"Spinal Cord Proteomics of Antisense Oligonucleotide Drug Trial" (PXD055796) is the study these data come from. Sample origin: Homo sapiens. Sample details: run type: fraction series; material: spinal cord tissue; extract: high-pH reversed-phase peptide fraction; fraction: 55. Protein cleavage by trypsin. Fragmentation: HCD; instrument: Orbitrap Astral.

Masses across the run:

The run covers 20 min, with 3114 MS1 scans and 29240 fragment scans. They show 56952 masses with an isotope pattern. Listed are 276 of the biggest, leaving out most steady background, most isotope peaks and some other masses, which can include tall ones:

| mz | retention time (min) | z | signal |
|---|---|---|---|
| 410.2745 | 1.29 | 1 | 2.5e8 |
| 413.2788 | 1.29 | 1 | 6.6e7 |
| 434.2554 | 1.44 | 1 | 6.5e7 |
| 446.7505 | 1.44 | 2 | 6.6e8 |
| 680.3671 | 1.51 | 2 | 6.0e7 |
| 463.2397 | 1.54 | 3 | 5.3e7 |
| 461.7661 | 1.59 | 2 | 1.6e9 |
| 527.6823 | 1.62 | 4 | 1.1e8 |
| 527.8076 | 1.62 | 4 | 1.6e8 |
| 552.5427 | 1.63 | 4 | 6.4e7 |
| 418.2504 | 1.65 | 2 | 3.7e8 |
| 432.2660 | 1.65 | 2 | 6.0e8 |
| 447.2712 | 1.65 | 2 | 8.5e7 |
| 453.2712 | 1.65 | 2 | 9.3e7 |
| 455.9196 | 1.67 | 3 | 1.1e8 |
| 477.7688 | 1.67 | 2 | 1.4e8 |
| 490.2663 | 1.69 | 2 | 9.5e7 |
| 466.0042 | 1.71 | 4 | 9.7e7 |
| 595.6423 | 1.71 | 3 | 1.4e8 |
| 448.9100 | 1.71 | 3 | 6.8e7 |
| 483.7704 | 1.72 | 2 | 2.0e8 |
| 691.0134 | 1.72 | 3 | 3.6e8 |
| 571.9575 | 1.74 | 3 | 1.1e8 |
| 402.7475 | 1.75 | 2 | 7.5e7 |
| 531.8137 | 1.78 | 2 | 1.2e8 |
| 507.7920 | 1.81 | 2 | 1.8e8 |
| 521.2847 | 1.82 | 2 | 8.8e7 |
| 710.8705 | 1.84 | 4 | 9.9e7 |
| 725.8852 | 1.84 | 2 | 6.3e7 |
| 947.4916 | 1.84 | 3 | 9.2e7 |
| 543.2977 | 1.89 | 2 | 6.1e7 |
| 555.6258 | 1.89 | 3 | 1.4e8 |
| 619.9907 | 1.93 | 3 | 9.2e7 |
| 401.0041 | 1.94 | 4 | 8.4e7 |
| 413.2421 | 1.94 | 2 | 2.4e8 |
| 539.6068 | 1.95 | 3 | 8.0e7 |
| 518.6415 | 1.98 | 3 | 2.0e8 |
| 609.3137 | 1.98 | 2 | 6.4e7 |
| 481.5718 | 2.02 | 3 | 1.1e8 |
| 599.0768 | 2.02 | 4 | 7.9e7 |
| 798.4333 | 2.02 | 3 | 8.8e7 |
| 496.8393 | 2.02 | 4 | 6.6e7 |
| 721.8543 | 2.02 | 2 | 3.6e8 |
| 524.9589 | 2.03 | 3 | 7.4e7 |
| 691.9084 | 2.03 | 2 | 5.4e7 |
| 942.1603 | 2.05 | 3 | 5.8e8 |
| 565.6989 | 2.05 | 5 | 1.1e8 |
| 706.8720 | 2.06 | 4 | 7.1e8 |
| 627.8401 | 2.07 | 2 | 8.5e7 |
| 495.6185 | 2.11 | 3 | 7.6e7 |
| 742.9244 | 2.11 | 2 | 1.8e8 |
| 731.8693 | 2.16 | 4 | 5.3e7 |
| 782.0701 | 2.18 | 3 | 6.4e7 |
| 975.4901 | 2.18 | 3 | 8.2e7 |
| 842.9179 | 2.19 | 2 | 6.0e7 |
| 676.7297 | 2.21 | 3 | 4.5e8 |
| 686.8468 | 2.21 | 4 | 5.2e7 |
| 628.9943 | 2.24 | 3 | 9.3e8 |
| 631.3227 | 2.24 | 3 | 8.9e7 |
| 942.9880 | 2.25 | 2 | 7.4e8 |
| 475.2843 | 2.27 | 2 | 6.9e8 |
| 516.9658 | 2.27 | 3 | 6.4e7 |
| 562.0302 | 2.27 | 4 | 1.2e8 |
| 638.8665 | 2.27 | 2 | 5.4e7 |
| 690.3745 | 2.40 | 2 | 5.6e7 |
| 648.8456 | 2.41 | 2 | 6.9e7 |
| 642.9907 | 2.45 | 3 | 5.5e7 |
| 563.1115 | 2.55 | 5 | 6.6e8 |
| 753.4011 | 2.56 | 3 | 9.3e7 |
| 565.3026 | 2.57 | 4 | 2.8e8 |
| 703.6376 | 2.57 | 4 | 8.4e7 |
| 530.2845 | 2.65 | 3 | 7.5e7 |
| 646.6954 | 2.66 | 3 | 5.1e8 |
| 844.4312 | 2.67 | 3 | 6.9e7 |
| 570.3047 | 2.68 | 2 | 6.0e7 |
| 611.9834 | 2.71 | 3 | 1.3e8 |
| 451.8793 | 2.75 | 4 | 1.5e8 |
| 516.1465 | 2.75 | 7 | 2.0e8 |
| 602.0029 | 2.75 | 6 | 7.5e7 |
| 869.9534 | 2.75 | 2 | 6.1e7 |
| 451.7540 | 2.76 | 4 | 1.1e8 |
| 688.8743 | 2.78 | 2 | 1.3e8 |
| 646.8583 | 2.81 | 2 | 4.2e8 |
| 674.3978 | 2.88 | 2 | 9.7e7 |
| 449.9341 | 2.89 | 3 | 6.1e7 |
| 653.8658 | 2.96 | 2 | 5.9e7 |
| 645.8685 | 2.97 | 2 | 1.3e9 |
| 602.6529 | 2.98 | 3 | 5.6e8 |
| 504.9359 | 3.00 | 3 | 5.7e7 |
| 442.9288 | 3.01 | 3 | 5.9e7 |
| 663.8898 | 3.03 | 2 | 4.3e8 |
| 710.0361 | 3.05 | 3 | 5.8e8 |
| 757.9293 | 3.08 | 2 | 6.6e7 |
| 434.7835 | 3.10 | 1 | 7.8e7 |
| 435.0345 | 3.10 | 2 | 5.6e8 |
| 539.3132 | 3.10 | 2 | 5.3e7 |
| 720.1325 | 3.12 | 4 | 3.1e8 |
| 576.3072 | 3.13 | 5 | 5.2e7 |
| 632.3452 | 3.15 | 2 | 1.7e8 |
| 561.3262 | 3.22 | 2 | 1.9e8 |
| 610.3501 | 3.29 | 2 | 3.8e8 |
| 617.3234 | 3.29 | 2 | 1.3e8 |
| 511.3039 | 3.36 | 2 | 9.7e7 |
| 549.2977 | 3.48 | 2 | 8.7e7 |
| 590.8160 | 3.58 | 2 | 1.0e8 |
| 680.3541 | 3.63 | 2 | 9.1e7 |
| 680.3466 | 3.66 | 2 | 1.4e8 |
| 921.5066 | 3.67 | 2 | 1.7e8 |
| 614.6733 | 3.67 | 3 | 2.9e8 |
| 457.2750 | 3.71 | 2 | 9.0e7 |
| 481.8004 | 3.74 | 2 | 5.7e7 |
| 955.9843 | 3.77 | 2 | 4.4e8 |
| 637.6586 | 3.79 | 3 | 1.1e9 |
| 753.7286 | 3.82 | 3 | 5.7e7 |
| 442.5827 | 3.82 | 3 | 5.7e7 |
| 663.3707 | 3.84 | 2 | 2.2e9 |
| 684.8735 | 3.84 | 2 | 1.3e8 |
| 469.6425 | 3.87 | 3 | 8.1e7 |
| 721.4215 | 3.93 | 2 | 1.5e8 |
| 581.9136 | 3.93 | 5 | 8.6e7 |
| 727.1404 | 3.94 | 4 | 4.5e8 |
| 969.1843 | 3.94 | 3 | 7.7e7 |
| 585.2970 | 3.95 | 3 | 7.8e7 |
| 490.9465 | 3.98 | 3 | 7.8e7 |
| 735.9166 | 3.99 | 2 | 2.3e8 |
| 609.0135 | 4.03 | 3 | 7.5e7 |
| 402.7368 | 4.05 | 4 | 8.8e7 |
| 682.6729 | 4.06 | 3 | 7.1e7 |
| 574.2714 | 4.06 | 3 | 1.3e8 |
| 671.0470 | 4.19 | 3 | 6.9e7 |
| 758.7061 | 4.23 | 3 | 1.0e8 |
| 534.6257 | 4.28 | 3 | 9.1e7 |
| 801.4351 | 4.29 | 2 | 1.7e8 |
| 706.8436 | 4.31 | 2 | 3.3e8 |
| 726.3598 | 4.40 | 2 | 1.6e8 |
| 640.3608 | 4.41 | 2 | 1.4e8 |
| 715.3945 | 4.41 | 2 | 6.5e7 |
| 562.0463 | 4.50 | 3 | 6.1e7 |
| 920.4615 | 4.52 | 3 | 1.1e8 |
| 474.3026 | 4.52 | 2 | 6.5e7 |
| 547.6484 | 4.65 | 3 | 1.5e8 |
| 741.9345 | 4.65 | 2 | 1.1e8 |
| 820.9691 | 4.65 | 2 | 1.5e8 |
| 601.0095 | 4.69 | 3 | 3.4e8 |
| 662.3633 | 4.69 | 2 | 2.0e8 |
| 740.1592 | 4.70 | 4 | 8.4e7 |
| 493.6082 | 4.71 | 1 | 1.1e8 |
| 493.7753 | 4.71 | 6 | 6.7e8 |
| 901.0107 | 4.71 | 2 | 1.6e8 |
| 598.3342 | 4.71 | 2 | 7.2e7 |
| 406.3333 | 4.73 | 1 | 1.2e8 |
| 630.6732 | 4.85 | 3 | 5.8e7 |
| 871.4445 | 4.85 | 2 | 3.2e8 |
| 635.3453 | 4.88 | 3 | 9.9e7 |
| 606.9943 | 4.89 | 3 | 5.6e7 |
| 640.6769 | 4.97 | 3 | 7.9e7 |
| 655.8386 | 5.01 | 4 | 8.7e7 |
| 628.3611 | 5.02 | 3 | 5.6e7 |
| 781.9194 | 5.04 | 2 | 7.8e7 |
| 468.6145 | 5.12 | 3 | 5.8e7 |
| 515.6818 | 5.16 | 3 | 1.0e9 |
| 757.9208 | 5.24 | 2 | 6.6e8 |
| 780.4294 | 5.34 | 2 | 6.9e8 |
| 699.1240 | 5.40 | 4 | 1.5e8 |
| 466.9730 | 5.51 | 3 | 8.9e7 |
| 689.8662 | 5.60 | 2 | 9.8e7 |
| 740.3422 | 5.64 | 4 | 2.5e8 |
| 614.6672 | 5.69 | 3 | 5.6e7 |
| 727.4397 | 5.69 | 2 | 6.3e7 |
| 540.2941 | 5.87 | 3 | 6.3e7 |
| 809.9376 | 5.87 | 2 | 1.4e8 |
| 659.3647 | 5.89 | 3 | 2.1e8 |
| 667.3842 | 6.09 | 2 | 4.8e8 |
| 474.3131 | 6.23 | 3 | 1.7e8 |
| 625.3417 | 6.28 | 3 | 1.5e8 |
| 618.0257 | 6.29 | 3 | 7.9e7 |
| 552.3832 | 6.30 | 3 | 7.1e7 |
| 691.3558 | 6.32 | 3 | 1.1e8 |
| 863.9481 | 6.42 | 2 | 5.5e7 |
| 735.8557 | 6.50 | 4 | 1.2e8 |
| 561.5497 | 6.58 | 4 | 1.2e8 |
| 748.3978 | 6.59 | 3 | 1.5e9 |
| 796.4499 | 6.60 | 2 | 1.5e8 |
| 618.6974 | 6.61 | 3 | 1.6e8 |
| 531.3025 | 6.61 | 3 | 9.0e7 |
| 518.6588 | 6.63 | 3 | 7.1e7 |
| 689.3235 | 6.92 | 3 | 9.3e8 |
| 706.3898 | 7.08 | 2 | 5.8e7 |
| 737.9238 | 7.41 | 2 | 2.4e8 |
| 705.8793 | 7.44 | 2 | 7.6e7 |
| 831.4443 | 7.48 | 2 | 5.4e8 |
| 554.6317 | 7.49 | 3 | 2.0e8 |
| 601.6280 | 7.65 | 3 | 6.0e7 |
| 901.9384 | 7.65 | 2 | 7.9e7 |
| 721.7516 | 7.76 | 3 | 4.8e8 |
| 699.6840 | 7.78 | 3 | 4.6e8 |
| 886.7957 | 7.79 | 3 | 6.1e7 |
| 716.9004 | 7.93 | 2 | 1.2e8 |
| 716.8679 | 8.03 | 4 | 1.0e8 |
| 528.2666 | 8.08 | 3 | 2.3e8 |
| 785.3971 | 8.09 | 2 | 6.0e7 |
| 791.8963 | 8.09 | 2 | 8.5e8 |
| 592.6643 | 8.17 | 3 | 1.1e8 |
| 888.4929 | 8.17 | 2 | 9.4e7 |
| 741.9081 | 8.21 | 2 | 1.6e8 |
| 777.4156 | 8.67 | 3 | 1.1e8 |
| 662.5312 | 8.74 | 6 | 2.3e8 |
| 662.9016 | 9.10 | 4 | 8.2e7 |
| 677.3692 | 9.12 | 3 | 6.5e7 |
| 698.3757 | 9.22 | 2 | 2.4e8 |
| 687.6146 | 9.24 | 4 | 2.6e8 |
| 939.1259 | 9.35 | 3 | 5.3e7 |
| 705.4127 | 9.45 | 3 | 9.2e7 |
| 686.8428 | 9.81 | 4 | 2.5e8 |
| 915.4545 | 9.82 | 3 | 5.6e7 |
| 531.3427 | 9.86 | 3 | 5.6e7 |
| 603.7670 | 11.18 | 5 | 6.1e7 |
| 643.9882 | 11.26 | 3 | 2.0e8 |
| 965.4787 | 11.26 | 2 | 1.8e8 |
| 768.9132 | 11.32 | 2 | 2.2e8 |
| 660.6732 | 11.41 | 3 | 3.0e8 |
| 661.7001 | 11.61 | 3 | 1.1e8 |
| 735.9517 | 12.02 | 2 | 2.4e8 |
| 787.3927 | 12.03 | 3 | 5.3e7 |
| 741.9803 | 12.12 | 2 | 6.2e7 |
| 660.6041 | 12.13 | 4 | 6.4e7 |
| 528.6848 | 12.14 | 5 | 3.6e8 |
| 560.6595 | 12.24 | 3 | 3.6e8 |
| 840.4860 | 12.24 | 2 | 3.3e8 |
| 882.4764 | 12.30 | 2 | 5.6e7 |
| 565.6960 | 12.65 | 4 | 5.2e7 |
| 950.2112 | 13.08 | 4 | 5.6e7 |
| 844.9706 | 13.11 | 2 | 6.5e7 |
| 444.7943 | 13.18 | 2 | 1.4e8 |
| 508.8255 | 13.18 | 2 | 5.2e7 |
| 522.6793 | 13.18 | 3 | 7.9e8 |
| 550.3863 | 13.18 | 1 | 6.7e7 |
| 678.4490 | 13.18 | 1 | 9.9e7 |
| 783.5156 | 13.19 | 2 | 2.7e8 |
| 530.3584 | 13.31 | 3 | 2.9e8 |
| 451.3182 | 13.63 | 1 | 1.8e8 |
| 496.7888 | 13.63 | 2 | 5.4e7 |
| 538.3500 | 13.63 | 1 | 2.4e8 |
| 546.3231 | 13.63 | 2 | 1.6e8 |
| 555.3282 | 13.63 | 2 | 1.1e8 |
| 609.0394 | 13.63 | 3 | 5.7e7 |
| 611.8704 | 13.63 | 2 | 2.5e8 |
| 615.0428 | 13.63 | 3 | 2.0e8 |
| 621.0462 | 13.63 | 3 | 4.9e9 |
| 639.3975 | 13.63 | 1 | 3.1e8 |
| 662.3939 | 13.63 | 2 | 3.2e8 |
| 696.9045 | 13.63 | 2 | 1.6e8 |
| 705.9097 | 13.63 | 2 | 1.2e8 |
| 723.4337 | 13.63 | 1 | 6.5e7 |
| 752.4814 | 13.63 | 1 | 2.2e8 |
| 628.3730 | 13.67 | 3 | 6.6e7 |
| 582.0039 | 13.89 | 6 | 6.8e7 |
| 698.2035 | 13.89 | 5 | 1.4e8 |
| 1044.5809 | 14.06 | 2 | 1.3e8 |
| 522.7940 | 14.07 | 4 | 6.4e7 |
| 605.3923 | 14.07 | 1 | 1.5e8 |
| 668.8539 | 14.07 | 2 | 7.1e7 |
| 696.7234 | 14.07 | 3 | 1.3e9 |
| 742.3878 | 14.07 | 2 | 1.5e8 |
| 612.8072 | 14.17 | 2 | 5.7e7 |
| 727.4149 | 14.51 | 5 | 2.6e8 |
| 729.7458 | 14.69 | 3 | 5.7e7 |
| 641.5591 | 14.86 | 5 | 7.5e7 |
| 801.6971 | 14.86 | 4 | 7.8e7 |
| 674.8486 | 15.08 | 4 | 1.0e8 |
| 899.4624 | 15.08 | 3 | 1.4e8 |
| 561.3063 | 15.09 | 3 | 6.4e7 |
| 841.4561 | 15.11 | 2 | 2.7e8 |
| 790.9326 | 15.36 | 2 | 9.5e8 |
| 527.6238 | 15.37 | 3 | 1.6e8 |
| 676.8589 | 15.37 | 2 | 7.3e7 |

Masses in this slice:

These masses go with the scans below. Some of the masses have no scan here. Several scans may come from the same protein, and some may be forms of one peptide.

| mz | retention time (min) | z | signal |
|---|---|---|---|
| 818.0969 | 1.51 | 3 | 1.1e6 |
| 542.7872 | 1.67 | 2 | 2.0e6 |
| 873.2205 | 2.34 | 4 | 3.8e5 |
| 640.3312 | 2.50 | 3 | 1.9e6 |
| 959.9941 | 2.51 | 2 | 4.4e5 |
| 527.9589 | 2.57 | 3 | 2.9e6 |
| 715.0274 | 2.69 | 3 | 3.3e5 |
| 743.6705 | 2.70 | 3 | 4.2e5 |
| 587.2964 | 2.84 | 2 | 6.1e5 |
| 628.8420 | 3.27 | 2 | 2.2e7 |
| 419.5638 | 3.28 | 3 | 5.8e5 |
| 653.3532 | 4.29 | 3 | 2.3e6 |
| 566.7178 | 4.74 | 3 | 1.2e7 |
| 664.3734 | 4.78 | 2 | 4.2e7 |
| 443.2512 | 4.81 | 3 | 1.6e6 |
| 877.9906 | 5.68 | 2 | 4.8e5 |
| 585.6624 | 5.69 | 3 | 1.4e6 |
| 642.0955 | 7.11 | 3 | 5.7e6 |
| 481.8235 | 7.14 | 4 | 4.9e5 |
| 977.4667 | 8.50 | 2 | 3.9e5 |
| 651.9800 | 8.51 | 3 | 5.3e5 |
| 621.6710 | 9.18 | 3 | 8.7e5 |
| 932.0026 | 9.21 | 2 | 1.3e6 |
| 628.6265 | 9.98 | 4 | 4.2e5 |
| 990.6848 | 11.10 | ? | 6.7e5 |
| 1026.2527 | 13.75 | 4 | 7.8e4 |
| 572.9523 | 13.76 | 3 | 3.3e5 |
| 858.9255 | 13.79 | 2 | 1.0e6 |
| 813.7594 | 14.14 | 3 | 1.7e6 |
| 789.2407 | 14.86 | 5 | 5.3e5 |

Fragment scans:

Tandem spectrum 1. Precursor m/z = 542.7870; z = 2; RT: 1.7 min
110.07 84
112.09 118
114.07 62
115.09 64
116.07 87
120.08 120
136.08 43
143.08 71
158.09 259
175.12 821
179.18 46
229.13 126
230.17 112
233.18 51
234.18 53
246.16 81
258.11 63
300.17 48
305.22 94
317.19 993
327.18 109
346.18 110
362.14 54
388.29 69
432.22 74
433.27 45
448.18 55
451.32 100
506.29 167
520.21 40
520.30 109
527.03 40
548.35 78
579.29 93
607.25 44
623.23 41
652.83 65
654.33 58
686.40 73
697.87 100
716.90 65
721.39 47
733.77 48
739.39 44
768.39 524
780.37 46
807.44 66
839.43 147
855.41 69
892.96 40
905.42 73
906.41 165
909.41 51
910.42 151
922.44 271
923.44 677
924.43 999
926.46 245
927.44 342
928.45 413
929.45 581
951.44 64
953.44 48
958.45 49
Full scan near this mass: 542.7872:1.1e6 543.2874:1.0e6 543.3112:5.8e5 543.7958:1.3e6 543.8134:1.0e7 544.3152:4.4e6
Leading candidate: [TMTpro]-SNFDAAR
Confidence: very strong
From: Neurofibromin (NF1, P21359)
What each peak is:
175.12  y_1
246.16  y_2
317.19  y_3
432.22  y_4
579.29  y_5
506.29  b_2
768.39  b_4
839.43  b_5
158.09  y_1-NH3
229.13  y_2-NH3
300.17  y_3-NH3
258.11  internal-DAA
448.18  internal-NFDA
112.09  immonium R-NH3
120.08  immonium F
305.22  tag ion

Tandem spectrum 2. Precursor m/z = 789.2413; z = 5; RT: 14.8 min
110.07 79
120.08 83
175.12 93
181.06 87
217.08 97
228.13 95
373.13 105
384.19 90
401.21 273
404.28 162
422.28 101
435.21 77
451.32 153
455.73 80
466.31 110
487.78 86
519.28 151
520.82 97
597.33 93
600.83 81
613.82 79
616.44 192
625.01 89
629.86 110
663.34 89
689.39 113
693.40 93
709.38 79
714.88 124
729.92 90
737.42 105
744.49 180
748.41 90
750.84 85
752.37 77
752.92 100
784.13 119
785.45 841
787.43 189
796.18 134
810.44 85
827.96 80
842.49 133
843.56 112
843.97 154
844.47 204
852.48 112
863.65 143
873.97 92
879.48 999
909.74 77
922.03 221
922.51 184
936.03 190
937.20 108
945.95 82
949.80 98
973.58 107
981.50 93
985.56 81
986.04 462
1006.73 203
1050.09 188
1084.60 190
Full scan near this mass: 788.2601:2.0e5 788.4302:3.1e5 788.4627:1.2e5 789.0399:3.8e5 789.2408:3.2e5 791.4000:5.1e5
Leading candidate: [TMTpro]-VVLQVAC[Carbamidomethyl]GAFHSLALVQC[Carbamidomethyl]LPSQDLK[TMTpro]PVPER at M+2
Confidence: very strong
From: Alsin (ALS2, Q96Q42)
What each peak is:
175.12  y_1
401.21  y_3
597.33  y_5
693.40  y_9 2+
785.45  y_11 2+
986.04  y_14 2+
937.20  y_22 3+
404.28  b_1
616.44  b_3
744.49  b_4
843.56  b_5
787.43  b_12 2+
843.97  b_13 2+
879.48  b_14 2+
936.03  b_15 2+
985.56  b_16 2+
384.19  y_3-NH3
228.13  internal-QV
110.07  immonium H
120.08  immonium F
844.47  b_13 2+ isotope

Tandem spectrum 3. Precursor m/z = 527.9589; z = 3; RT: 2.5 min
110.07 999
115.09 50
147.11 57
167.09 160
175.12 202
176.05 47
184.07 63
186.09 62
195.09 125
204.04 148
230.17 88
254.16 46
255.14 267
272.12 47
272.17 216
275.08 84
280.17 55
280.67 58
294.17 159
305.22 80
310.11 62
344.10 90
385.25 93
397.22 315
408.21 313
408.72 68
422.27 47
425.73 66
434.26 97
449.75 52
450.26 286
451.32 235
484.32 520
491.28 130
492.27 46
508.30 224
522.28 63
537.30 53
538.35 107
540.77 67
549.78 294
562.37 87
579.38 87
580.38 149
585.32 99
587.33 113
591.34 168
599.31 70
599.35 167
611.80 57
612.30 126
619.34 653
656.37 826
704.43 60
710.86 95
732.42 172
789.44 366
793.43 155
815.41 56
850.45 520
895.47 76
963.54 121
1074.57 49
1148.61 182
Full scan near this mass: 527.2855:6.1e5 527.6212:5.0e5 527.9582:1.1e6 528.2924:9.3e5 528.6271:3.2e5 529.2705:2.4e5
Leading candidate: [TMTpro]-EGQLGHGDVLPR
Confidence: very strong
From: Alsin (ALS2, Q96Q42)
What each peak is:
175.12  y_1
272.17  y_2
385.25  y_3
484.32  y_4
599.35  y_5
656.37  y_6
793.43  y_7
397.22  y_7 2+
850.45  y_8
425.73  y_8 2+
963.54  y_9
1148.61  y_11
434.26  b_1
491.28  b_2
619.34  b_3
732.42  b_4
789.44  b_5
492.27  b_7 2+
549.78  b_8 2+
599.31  b_9 2+
254.16  y_2-H2O
255.14  y_2-NH3
1074.57  y_10-NH3
537.30  y_10-H2O 2+
540.77  b_8-H2O 2+
591.34  a_3
704.43  a_4
522.28  precursor-NH3 3+
167.09  internal-GH-CO
186.09  internal-GQ
195.09  internal-GH
272.12  internal-GDV
310.11  internal-HGD
110.07  immonium H

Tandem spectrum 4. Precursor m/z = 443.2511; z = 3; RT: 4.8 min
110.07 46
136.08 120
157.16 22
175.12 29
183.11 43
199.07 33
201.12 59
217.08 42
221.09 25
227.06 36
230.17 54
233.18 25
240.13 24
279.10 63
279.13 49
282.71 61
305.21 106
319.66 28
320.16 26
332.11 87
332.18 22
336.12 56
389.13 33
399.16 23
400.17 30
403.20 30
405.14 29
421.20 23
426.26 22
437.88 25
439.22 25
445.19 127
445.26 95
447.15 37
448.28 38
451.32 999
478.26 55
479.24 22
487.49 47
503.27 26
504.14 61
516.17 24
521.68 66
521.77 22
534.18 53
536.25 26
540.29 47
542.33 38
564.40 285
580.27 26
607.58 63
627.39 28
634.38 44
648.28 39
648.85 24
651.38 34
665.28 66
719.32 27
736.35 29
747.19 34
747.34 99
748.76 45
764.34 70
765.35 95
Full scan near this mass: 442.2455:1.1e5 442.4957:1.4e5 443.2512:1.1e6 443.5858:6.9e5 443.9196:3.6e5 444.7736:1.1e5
Leading candidate: LSEDYGVLK[TMTpro]
Confidence: very strong
From: Peroxiredoxin-2 (PRDX2, P32119)
What each peak is:
451.32  y_1
564.40  y_2
282.71  y_2 2+
201.12  b_2
445.19  b_4
665.28  b_6
764.34  b_7
183.11  b_2-H2O
736.35  a_7
199.07  internal-SE-H2O
217.08  internal-SE
221.09  internal-YG
279.10  internal-DY
320.16  internal-YGV
332.11  internal-SED
336.12  internal-DYG
136.08  immonium Y
305.21  tag ion

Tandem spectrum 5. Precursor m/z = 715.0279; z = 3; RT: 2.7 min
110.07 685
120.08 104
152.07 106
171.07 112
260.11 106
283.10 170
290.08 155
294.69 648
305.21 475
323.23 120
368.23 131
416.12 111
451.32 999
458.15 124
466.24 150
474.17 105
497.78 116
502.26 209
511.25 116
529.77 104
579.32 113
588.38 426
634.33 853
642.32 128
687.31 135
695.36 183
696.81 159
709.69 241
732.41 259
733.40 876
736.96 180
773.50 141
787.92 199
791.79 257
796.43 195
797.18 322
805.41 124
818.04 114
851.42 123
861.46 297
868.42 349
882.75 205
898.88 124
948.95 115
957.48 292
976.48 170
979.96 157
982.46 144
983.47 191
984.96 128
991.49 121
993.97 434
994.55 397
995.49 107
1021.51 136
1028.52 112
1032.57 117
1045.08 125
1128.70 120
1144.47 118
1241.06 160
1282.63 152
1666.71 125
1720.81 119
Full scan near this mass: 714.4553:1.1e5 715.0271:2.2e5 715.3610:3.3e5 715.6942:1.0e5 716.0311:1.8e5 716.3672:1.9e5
Leading candidate: [TMTpro]-AEEVQC[Carbamidomethyl]EGNSFHK[TMTpro]
Confidence: very strong
From: Cysteine and glycine-rich protein 1 (CSRP1, P21291)
What each peak is:
451.32  y_1
588.38  y_2
294.69  y_2 2+
368.23  y_3 2+
1282.63  y_8
634.33  b_3
733.40  b_4
861.46  b_5
110.07  immonium H
120.08  immonium F
305.21  tag ion

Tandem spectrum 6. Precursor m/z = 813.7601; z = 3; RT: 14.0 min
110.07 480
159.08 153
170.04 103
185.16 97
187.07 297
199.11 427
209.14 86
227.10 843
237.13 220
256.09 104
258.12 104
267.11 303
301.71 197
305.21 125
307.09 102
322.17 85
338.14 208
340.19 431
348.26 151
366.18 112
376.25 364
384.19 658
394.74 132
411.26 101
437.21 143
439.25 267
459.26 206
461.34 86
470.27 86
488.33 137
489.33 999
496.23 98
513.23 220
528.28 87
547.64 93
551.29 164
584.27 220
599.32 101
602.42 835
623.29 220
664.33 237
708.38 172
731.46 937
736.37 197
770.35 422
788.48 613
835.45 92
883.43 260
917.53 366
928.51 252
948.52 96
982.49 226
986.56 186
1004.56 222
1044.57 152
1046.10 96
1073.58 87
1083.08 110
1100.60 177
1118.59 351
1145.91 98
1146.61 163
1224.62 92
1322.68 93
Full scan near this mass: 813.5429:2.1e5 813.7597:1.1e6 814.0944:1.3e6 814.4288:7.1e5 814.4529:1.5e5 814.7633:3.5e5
Leading candidate: [TMTpro]-ALLEGESNPEIVIWAEHVE
Confidence: very strong
From: Synemin (SYNM, O15061)
What each peak is:
384.19  y_3
513.23  y_4
584.27  y_5
770.35  y_6
883.43  y_7
982.49  y_8
1224.62  y_10
376.25  b_1
489.33  b_2
602.42  b_3
731.46  b_4
788.48  b_5
917.53  b_6
1004.56  b_7
1118.59  b_8
1146.61  b_18 2+
366.18  y_3-H2O
1100.60  b_8-H2O
348.26  a_1
461.34  a_2
159.08  internal-EG-CO
187.07  internal-EG
199.11  internal-PE-CO
209.14  internal-HV-CO
227.10  internal-PE
237.13  internal-HV
258.12  internal-WA
267.11  internal-EH
322.17  internal-PEI-H2O
338.14  internal-AEH
340.19  internal-PEI
437.21  internal-AEHV
439.25  internal-PEIV
470.27  internal-VIWA
110.07  immonium H
305.21  tag ion

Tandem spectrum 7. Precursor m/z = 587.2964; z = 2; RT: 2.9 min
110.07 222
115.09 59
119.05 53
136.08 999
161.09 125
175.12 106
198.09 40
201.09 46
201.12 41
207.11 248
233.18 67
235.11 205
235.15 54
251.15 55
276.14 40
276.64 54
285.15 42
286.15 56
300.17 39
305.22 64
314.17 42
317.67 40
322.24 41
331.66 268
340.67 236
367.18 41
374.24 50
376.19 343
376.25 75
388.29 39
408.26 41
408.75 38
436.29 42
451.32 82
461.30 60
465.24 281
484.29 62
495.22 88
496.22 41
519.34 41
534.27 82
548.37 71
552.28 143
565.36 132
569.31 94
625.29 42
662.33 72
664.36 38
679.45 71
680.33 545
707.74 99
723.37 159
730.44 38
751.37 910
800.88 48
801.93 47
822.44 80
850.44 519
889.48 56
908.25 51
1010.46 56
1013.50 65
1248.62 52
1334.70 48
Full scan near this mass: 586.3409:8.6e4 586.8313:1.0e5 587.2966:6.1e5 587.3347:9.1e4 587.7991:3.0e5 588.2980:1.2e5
Leading candidate: [TMTpro]-C[Carbamidomethyl]SQAVYAA
Confidence: very strong
From: Cysteine and glycine-rich protein 1 (CSRP1, P21291)
What each peak is:
161.09  y_2
465.24  b_1
552.28  b_2
680.33  b_3
751.37  b_4
850.44  b_5
1013.50  b_6
534.27  b_2-H2O
662.33  b_3-H2O
723.37  a_4
822.44  a_5
207.11  internal-YA-CO
235.11  internal-YA
136.08  immonium Y

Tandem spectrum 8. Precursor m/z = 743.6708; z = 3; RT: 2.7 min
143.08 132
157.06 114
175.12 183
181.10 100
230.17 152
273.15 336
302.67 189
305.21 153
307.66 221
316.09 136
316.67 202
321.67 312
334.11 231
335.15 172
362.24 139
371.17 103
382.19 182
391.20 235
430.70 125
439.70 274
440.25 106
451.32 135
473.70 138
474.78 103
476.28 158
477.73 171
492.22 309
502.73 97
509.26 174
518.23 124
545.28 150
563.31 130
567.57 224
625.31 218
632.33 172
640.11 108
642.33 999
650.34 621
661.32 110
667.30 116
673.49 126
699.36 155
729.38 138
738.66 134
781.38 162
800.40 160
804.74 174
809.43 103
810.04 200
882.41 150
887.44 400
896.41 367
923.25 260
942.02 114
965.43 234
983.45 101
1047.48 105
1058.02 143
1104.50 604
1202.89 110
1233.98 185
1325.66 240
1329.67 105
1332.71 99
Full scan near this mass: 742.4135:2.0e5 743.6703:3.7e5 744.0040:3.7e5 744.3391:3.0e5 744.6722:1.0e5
Leading candidate: [TMTpro]-GNSSMDSAAGC[Carbamidomethyl]SGTPPIC[Carbamidomethyl]R
Confidence: very strong
From: Neurofibromin (NF1, P21359)
What each peak is:
175.12  y_1
335.15  y_2
545.28  y_4
273.15  y_4 2+
642.33  y_5
321.67  y_5 2+
800.40  y_7
887.44  y_8
1047.48  y_9
1104.50  y_10
667.30  y_13 2+
362.24  b_1
476.28  b_2
563.31  b_3
650.34  b_4
781.38  b_5
896.41  b_6
983.45  b_7
625.31  y_5-NH3
632.33  b_4-H2O
965.43  b_7-H2O
143.08  internal-AA
316.09  internal-SMD-H2O
334.11  internal-SMD
371.17  internal-PIC[Carbamidomethyl]
305.21  tag ion

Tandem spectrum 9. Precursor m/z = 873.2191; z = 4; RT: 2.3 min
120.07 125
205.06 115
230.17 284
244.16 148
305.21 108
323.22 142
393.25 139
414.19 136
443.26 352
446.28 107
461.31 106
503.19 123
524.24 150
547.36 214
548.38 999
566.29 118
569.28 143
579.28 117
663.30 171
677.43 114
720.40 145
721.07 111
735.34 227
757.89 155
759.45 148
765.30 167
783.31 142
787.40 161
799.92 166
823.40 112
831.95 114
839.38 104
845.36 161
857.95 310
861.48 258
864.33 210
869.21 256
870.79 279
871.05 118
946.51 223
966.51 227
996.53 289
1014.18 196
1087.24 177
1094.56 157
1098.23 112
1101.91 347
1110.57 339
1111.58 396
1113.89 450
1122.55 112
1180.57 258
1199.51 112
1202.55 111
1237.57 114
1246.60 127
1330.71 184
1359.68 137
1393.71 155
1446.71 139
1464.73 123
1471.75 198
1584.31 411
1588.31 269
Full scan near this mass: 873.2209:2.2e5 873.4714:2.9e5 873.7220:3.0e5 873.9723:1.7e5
Leading candidate: not identified

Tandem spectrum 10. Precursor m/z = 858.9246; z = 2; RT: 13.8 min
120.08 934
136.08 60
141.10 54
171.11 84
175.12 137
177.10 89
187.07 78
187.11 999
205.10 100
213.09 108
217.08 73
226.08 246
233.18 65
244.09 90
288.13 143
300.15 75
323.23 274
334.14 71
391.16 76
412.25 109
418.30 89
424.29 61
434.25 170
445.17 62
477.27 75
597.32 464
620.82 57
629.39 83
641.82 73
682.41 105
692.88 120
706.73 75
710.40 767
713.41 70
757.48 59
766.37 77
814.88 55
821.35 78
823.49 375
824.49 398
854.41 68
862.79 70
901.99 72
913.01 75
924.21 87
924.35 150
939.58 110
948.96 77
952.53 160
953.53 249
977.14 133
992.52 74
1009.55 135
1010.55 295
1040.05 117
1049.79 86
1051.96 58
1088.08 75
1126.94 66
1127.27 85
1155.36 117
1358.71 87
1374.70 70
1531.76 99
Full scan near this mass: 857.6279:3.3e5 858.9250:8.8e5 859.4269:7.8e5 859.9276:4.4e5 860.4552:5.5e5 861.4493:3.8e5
Leading candidate: [TMTpro]-EYIIEGFENMPA
Confidence: very strong
From: Prostaglandin reductase 1 (PTGR1, Q14914)
What each peak is:
187.11  y_2
434.25  b_1
597.32  b_2
710.40  b_3
823.49  b_4
952.53  b_5
1009.55  b_6
682.41  a_3
177.10  internal-GF-CO
187.07  internal-EG
205.10  internal-GF
226.08  internal-EN-H2O
244.09  internal-EN
334.14  internal-EGF
391.16  internal-FEN
120.08  immonium F
136.08  immonium Y
824.49  b_4 isotope

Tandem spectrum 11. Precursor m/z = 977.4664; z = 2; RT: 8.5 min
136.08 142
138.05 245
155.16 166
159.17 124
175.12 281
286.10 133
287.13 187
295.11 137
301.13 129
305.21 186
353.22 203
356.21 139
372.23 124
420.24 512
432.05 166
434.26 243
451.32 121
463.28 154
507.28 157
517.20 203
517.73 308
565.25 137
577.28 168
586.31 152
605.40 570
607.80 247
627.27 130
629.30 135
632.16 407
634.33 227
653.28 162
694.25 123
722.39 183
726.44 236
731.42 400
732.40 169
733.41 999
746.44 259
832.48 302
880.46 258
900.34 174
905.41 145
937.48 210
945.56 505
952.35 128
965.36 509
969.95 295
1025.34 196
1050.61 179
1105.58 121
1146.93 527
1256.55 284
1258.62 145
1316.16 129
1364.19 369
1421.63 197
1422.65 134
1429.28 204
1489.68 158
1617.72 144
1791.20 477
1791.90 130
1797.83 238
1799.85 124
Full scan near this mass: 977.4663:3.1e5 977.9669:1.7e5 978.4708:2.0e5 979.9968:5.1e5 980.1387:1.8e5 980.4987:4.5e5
Leading candidate: [TMTpro]-DLVFEEAC[Carbamidomethyl]GYYQR
Confidence: strong
From: BLOC-2 complex member HPS6 (HPS6, Q86YV9)
What each peak is:
175.12  y_1
629.30  y_4
1421.63  y_11
420.24  b_1
653.28  y_10-NH3 2+
136.08  immonium Y
305.21  tag ion

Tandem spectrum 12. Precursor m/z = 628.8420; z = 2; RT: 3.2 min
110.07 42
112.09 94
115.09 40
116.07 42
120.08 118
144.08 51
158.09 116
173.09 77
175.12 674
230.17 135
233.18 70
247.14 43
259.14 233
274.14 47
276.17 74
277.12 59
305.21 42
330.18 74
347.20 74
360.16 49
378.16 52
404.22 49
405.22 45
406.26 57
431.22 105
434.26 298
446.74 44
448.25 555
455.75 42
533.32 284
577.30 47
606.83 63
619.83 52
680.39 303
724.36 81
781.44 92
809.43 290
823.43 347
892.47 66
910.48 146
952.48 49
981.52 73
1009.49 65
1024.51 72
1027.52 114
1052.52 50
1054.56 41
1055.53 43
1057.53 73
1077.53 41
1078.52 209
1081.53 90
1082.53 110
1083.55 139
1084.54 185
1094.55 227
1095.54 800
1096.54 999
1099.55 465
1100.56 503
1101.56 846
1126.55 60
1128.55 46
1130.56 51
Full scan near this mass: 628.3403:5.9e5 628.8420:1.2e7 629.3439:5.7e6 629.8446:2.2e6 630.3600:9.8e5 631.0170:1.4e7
Leading candidate: [TMTpro]-EVFETATR
Confidence: very strong
From: Rho-related GTP-binding protein RhoB (RHOB, P62745)
What each peak is:
175.12  y_1
276.17  y_2
347.20  y_3
448.25  y_4
577.30  y_5
724.36  y_6
823.43  y_7
434.26  b_1
533.32  b_2
680.39  b_3
809.43  b_4
910.48  b_5
981.52  b_6
158.09  y_1-NH3
259.14  y_2-NH3
330.18  y_3-NH3
431.22  y_4-NH3
892.47  b_5-H2O
406.26  a_1
781.44  a_4
619.83  precursor-H2O 2+
274.14  internal-TAT
360.16  internal-FET-H2O
378.16  internal-FET
112.09  immonium R-NH3
120.08  immonium F
305.21  tag ion

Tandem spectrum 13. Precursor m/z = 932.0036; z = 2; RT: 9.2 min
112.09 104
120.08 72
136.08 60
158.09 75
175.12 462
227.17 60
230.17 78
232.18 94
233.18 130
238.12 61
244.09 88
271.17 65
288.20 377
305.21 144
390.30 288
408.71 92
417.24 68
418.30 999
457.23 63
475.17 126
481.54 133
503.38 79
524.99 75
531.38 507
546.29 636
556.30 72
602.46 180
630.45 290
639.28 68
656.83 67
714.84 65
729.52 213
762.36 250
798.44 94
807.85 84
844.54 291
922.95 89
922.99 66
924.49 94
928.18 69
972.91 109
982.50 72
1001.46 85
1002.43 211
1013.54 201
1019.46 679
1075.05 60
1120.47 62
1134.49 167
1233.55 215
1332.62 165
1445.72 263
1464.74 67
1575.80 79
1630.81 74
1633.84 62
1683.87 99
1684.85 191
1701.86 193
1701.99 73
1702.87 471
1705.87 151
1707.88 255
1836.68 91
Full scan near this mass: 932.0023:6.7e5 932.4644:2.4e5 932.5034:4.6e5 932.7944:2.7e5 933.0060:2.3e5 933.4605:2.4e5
Leading candidate: [TMTpro]-LLVVDQETDEELR
Confidence: very strong
From: Na(+)/H(+) exchange regulatory cofactor NHE-RF2 (NHERF2, Q15599)
What each peak is:
175.12  y_1
288.20  y_2
417.24  y_3
546.29  y_4
762.36  y_6
1019.46  y_8
1134.49  y_9
1233.55  y_10
1332.62  y_11
1445.72  y_12
418.30  b_1
531.38  b_2
630.45  b_3
729.52  b_4
844.54  b_5
1575.80  b_11
158.09  y_1-NH3
271.17  y_2-NH3
1002.43  y_8-NH3
714.84  y_12-NH3 2+
390.30  a_1
503.38  a_2
602.46  a_3
922.99  precursor-H2O 2+
244.09  internal-DQ
475.17  internal-ETDE
112.09  immonium R-NH3
305.21  tag ion

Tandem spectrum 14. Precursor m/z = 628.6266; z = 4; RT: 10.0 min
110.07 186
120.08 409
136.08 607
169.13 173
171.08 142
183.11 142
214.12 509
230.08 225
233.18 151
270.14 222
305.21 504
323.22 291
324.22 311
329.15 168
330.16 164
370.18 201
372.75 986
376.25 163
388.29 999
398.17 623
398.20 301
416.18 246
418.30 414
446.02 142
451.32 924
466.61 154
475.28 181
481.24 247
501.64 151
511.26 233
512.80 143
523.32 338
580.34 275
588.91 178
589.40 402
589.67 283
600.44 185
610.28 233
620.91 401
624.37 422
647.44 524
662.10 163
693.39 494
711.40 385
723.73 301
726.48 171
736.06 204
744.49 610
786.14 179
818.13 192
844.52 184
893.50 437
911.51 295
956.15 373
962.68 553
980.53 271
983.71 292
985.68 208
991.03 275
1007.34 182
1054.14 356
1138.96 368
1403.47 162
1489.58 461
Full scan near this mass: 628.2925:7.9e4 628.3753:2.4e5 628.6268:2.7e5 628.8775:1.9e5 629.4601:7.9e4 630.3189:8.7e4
Leading candidate: [TMTpro]-AFTSLSLYM[Oxidation]K[TMTpro]PPVK[TMTpro] at M+1
Confidence: very strong
From: Laminin subunit alpha-4 (LAMA4, Q16363)
What each peak is:
451.32  y_1
647.44  y_3
324.22  y_3 2+
744.49  y_4
372.75  y_4 2+
588.91  y_5 2+
376.25  b_1
523.32  b_2
624.37  b_3
711.40  b_4
911.51  b_6
726.48  y_4-H2O
693.39  b_4-H2O
893.50  b_6-H2O
120.08  immonium F
136.08  immonium Y
305.21  tag ion

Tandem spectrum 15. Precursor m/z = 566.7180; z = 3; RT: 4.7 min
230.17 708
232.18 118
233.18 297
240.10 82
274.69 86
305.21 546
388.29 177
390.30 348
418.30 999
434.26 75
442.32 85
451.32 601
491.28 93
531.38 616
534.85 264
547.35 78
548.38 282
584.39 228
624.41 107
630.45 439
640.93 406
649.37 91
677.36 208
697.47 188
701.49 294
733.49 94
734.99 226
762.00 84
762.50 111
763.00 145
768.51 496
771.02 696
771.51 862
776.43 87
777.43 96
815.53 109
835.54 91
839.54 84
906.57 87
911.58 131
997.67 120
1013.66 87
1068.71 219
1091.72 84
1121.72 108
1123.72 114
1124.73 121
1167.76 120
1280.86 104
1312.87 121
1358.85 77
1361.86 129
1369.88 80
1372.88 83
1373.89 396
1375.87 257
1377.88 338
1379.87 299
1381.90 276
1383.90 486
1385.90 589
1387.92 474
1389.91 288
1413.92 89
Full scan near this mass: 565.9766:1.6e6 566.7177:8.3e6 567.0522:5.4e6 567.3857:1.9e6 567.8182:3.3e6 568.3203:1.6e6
Leading candidate: [TMTpro]-ILVANK[TMTpro]K[TMTpro]
Confidence: very strong
From: Rho-related GTP-binding protein RhoB (RHOB, P62745)
What each peak is:
451.32  y_1
442.32  y_2 2+
997.67  y_3
1068.71  y_4
534.85  y_4 2+
1167.76  y_5
584.39  y_5 2+
1280.86  y_6
640.93  y_6 2+
418.30  b_1
531.38  b_2
630.45  b_3
701.49  b_4
815.53  b_5
624.41  b_6 2+
390.30  a_1
305.21  tag ion

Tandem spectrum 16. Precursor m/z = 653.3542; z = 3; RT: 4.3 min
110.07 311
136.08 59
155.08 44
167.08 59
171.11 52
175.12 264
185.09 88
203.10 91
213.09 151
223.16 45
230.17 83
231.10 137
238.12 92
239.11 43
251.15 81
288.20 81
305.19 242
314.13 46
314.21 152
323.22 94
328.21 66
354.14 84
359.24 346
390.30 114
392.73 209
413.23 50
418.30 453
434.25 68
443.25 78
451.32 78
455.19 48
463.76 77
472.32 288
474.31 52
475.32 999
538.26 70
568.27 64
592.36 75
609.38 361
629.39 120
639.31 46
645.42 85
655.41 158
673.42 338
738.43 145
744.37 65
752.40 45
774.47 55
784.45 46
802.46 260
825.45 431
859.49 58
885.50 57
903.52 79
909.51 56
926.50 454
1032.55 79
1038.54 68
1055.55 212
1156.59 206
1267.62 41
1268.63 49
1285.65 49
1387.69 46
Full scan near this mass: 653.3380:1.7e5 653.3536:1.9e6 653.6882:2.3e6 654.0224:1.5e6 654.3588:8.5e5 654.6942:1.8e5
Leading candidate: [TMTpro]-LGPTETETSEHIAIR
Confidence: very strong
From: Synemin (SYNM, O15061)
What each peak is:
175.12  y_1
288.20  y_2
359.24  y_3
472.32  y_4
609.38  y_5
305.19  y_5 2+
738.43  y_6
825.45  y_7
413.23  y_7 2+
926.50  y_8
463.76  y_8 2+
1055.55  y_9
1156.59  y_10
1285.65  y_11
418.30  b_1
475.32  b_2
673.42  b_4
802.46  b_5
903.52  b_6
1032.55  b_7
592.36  y_5-NH3
1267.62  y_11-H2O
655.41  b_4-H2O
784.45  b_5-H2O
885.50  b_6-H2O
390.30  a_1
645.42  a_4
774.47  a_5
155.08  internal-GP
203.10  internal-TE-CO
213.09  internal-TE-H2O
223.16  internal-HI-CO
231.10  internal-TE
251.15  internal-HI
354.14  internal-SEH
455.19  internal-TSEH
110.07  immonium H
1268.63  y_11-H2O isotope

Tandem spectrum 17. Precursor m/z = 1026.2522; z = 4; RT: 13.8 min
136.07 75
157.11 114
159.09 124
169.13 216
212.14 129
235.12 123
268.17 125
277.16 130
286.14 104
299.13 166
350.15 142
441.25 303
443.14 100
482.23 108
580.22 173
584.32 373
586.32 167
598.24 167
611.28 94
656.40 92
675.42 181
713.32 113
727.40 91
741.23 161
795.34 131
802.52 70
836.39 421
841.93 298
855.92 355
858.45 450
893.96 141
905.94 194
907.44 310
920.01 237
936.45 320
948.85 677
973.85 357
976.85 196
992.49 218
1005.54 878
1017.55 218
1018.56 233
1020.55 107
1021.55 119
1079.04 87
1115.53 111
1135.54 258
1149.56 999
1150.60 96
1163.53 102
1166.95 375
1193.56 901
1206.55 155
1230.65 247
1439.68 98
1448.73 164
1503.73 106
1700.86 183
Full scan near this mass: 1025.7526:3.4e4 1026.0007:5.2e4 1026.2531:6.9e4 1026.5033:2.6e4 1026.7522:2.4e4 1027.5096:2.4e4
Leading candidate: [TMTpro]-QLQIDDPDHFGSATLPDDDPVAWIELDAHPPGSAR at M+2
Confidence: weak
From: Stonin-2 (STON2, Q8WXE9), if the peptide is right
What each peak is:
584.32  y_6
907.44  y_9
1149.56  y_11
1448.73  y_13
858.45  y_16 2+
1017.55  b_6
1135.54  b_18 2+
157.11  y_1-H2O
656.40  b_3-H2O
855.92  b_13-H2O 2+
268.17  internal-PVA
443.14  internal-DDPD
159.09  immonium W

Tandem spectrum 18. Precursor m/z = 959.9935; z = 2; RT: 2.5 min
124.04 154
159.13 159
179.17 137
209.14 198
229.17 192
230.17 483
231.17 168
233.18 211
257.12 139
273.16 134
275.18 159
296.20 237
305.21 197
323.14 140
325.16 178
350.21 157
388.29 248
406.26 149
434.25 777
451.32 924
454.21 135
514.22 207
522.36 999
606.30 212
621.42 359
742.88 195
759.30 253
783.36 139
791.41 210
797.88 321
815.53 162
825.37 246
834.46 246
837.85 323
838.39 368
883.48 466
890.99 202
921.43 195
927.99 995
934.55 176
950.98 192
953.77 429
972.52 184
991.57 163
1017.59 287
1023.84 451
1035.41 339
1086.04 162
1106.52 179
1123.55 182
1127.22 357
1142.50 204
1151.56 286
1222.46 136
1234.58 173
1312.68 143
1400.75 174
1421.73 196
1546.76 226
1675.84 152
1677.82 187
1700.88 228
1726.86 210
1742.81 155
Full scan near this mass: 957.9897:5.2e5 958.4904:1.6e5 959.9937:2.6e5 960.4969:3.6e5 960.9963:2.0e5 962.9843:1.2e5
Leading candidate: [TMTpro]-EGDTMM[Oxidation]GQQVAK[TMTpro]
Confidence: strong
From: Prostaglandin reductase 1 (PTGR1, Q14914)
What each peak is:
451.32  y_1
522.36  y_2
621.42  y_3
934.55  y_6
434.25  b_1
606.30  b_3
838.39  b_5
1017.59  y_7-CH4SO
1421.73  y_11-CH4SO
921.43  b_6-CH4SO
406.26  a_1
927.99  precursor-CH4SO 2+
950.98  precursor-H2O 2+
305.21  tag ion

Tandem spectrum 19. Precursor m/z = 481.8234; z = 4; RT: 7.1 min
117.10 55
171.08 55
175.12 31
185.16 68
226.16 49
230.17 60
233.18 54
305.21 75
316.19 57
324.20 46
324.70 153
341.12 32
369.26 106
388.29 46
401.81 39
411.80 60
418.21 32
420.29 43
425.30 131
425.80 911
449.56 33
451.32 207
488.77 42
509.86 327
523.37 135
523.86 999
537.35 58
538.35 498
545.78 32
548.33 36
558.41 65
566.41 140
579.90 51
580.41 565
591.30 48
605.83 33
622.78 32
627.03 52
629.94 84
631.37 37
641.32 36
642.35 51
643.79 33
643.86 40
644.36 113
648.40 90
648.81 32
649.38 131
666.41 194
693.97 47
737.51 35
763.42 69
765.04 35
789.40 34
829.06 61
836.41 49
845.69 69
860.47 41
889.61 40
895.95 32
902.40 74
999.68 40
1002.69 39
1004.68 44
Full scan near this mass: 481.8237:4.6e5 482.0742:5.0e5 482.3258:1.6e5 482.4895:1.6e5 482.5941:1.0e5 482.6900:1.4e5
Leading candidate: [TMTpro]-K[TMTpro]IPVLVQSK[TMTpro]
Confidence: very strong
From: GTP-binding protein 1 (GTPBP1, O00178)
What each peak is:
451.32  y_1
226.16  y_1 2+
538.35  y_2
666.41  y_3
737.51  b_1
369.26  b_1 2+
425.80  b_2 2+
523.86  b_4 2+
580.41  b_5 2+
629.94  b_6 2+
693.97  b_7 2+
648.40  y_3-H2O
649.38  y_3-NH3
324.70  y_3-H2O 2+
305.21  tag ion

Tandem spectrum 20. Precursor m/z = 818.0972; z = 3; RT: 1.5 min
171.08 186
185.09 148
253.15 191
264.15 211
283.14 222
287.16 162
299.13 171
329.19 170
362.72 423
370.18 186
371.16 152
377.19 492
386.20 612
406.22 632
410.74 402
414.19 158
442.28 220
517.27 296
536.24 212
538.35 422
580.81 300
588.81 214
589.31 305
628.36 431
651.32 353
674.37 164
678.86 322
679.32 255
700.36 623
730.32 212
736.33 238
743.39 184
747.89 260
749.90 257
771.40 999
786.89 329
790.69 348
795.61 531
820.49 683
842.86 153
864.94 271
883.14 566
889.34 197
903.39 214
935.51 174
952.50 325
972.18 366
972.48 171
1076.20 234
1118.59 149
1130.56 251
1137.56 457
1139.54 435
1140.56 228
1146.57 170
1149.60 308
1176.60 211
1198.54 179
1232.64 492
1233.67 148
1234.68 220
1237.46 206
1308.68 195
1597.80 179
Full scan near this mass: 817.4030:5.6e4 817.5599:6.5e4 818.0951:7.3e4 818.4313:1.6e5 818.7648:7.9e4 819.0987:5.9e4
Leading candidate: [TMTpro]-HEEAPGHRPTTN[Deamidated]PNASK[TMTpro]
Confidence: moderate
Other contenders: [TMTpro]-HEEAPGHR[Deamidated]PTTNPNASK[TMTpro] (very weak)
From: Cysteine and glycine-rich protein 1 (CSRP1, P21291), if the peptide is right
What each peak is under the best match:
538.35  y_2
820.49  y_5
410.74  y_5 2+
935.51  y_6
1234.68  y_9
442.28  b_1
700.36  b_3
771.40  b_4
386.20  b_4 2+
377.19  b_4-H2O 2+
283.14  internal-PNA
370.18  internal-PNAS

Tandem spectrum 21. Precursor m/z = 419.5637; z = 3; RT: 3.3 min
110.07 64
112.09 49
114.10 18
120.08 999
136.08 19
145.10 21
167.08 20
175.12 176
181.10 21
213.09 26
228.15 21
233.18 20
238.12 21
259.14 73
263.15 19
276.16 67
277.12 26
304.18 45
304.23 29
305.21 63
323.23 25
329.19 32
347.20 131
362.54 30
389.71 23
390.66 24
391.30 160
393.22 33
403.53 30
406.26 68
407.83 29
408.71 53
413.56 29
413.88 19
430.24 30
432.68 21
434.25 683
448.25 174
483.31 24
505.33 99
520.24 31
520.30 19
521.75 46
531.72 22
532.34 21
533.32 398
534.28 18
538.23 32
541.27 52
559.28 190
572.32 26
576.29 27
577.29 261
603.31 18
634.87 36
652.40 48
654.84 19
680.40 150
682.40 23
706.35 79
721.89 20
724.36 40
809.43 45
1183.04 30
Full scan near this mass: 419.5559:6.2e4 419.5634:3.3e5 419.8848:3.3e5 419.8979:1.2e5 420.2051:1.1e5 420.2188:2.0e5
Same neutral mass as scan 12, at another charge and at about the same time. Recurring here: that scan's b_3, b_4, y_1, y_2, y_3, y_4, y_5 and y_6.
Leading candidate: [TMTpro]-EVFETATR
Confidence: very strong
From: Rho-related GTP-binding protein RhoB (RHOB, P62745)
What each peak is:
175.12  y_1
276.16  y_2
347.20  y_3
448.25  y_4
577.29  y_5
724.36  y_6
434.25  b_1
533.32  b_2
680.40  b_3
809.43  b_4
259.14  y_2-NH3
329.19  y_3-H2O
430.24  y_4-H2O
559.28  y_5-H2O
706.35  y_6-H2O
406.26  a_1
505.33  a_2
652.40  a_3
413.56  precursor-H2O 3+
277.12  internal-FE
112.09  immonium R-NH3
120.08  immonium F
305.21  tag ion

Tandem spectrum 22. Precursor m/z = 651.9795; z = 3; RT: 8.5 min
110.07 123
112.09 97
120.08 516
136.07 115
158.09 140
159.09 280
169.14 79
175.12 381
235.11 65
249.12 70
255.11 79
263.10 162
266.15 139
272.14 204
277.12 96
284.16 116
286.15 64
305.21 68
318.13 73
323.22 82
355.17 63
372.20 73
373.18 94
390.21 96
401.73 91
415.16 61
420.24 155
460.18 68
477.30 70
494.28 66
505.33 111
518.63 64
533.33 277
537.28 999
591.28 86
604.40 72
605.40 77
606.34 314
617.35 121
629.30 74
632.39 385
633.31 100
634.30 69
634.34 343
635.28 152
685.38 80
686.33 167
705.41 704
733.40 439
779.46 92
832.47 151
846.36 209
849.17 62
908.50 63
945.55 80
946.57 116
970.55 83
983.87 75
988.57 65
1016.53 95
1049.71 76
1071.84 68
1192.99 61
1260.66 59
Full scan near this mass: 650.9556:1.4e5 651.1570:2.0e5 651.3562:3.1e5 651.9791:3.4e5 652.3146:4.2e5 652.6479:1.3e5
The same neutral mass as scan 11, at another charge and at about the same time. The peaks in common include that scan's b_1, y_1 and y_4.
Leading candidate: [TMTpro]-DLVFEEAC[Carbamidomethyl]GYYQR
Confidence: very strong
From: BLOC-2 complex member HPS6 (HPS6, Q86YV9)
What each peak is:
175.12  y_1
629.30  y_4
686.33  y_5
846.36  y_6
420.24  b_1
533.33  b_2
632.39  b_3
779.46  b_4
908.50  b_5
158.09  y_1-NH3
286.15  y_2-NH3
505.33  a_2
604.40  a_3
112.09  immonium R-NH3
120.08  immonium F
136.07  immonium Y
305.21  tag ion

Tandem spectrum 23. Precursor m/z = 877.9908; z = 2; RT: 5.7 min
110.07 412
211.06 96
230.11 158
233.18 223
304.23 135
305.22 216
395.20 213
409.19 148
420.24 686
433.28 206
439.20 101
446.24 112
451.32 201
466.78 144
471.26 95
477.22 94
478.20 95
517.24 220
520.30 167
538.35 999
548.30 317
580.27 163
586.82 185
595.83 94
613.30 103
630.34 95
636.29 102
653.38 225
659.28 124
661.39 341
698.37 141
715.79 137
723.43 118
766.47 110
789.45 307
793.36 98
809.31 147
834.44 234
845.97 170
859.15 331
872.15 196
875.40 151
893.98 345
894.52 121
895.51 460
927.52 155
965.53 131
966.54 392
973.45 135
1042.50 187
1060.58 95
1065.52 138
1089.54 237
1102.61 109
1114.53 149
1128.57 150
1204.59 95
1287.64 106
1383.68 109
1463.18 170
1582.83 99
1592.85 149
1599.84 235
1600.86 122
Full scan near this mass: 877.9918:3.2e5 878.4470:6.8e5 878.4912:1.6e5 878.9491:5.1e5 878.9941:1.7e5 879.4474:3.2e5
Leading candidate: [TMTpro]-DQIQAELDSK[TMTpro]
Confidence: very strong
From: Sorting nexin-7 (SNX7, Q9UNH6)
What each peak is:
451.32  y_1
538.35  y_2
653.38  y_3
766.47  y_4
895.51  y_5
966.54  y_6
420.24  b_1
548.30  b_2
661.39  b_3
789.45  b_4
1102.61  b_7
595.83  y_8-NH3 2+
1287.64  b_9-NH3
520.30  a_2
305.22  tag ion

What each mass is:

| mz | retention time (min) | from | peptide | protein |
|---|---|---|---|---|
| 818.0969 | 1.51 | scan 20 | [TMTpro]-HEEAPGHRPTTN[Deamidated]PNASK[TMTpro] (uncertain) | CSRP1, if the peptide is right |
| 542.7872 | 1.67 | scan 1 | [TMTpro]-SNFDAAR | NF1 |
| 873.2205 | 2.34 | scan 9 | unknown | - |
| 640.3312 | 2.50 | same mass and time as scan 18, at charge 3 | [TMTpro]-EGDTMM[Oxidation]GQQVAK[TMTpro] | PTGR1 |
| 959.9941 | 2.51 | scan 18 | [TMTpro]-EGDTMM[Oxidation]GQQVAK[TMTpro] | PTGR1 |
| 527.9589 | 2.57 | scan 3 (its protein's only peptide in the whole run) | [TMTpro]-EGQLGHGDVLPR | ALS2 (rests on one peptide) |
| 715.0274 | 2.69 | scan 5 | [TMTpro]-AEEVQC[Carbamidomethyl]EGNSFHK[TMTpro] | CSRP1 |
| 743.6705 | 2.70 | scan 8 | [TMTpro]-GNSSMDSAAGC[Carbamidomethyl]SGTPPIC[Carbamidomethyl]R | NF1 |
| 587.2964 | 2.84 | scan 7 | [TMTpro]-C[Carbamidomethyl]SQAVYAA | CSRP1 |
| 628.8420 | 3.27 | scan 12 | [TMTpro]-EVFETATR | RHOB |
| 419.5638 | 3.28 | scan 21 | [TMTpro]-EVFETATR | RHOB |
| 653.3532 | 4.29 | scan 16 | [TMTpro]-LGPTETETSEHIAIR | SYNM |
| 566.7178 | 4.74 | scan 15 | [TMTpro]-ILVANK[TMTpro]K[TMTpro] | RHOB |
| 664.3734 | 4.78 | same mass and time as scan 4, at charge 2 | LSEDYGVLK[TMTpro] | PRDX2 |
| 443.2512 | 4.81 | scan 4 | LSEDYGVLK[TMTpro] | PRDX2 |
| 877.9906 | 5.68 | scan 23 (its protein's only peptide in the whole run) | [TMTpro]-DQIQAELDSK[TMTpro] | SNX7 (rests on one peptide) |
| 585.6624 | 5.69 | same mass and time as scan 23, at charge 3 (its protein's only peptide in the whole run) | [TMTpro]-DQIQAELDSK[TMTpro] | SNX7 (rests on one peptide) |
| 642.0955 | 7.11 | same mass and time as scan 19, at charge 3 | [TMTpro]-K[TMTpro]IPVLVQSK[TMTpro] | GTPBP1 |
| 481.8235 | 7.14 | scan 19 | [TMTpro]-K[TMTpro]IPVLVQSK[TMTpro] | GTPBP1 |
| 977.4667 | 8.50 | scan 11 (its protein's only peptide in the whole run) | [TMTpro]-DLVFEEAC[Carbamidomethyl]GYYQR | HPS6 (rests on one peptide) |
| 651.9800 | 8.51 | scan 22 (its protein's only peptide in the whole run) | [TMTpro]-DLVFEEAC[Carbamidomethyl]GYYQR | HPS6 (rests on one peptide) |
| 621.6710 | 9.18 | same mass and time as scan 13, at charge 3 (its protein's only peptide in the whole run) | [TMTpro]-LLVVDQETDEELR | NHERF2 (rests on one peptide) |
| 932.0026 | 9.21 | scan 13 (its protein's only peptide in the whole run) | [TMTpro]-LLVVDQETDEELR | NHERF2 (rests on one peptide) |
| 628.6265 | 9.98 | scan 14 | [TMTpro]-AFTSLSLYM[Oxidation]K[TMTpro]PPVK[TMTpro] at M+1 | LAMA4 |
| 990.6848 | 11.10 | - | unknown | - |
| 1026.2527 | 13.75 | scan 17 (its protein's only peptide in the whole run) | [TMTpro]-QLQIDDPDHFGSATLPDDDPVAWIELDAHPPGSAR at M+2 (uncertain) | STON2, if the peptide is right (rests on one peptide) |
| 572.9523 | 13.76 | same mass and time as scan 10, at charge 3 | [TMTpro]-EYIIEGFENMPA | PTGR1 |
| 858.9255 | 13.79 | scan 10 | [TMTpro]-EYIIEGFENMPA | PTGR1 |
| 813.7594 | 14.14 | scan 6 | [TMTpro]-ALLEGESNPEIVIWAEHVE | SYNM |
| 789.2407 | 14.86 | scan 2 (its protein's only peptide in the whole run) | [TMTpro]-VVLQVAC[Carbamidomethyl]GAFHSLALVQC[Carbamidomethyl]LPSQDLK[TMTpro]PVPER at M+2 | ALS2 (rests on one peptide) |

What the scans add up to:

- Scans 1 and 8: 2 peptides of Neurofibromin (NF1, P21359). These scans cover residues 663-681 and 1470-1476 of its 2839 residues.
- Scans 2 and 3: 2 peptides of Alsin (ALS2, Q96Q42). These scans cover residues 202-231 and 536-547 of its 1657 residues.
- Scans 5 and 7: 2 peptides of Cysteine and glycine-rich protein 1 (CSRP1, P21291). These scans cover residues 20-32 and 122-129 of its 193 residues. Scan 20 may belong here too.
- Scans 6 and 16: 2 peptides of Synemin (SYNM, O15061). These scans cover residues 313-331 and 1406-1420 of its 1565 residues.
- Scans 10 and 18: 2 peptides of Prostaglandin reductase 1 (PTGR1, Q14914). These scans cover residues 59-70 and 300-311 of its 329 residues.
- Scans 12, 15 and 21: 2 peptides of Rho-related GTP-binding protein RhoB (RHOB, P62745). These scans cover residues 113-119 and 169-176 of its 196 residues.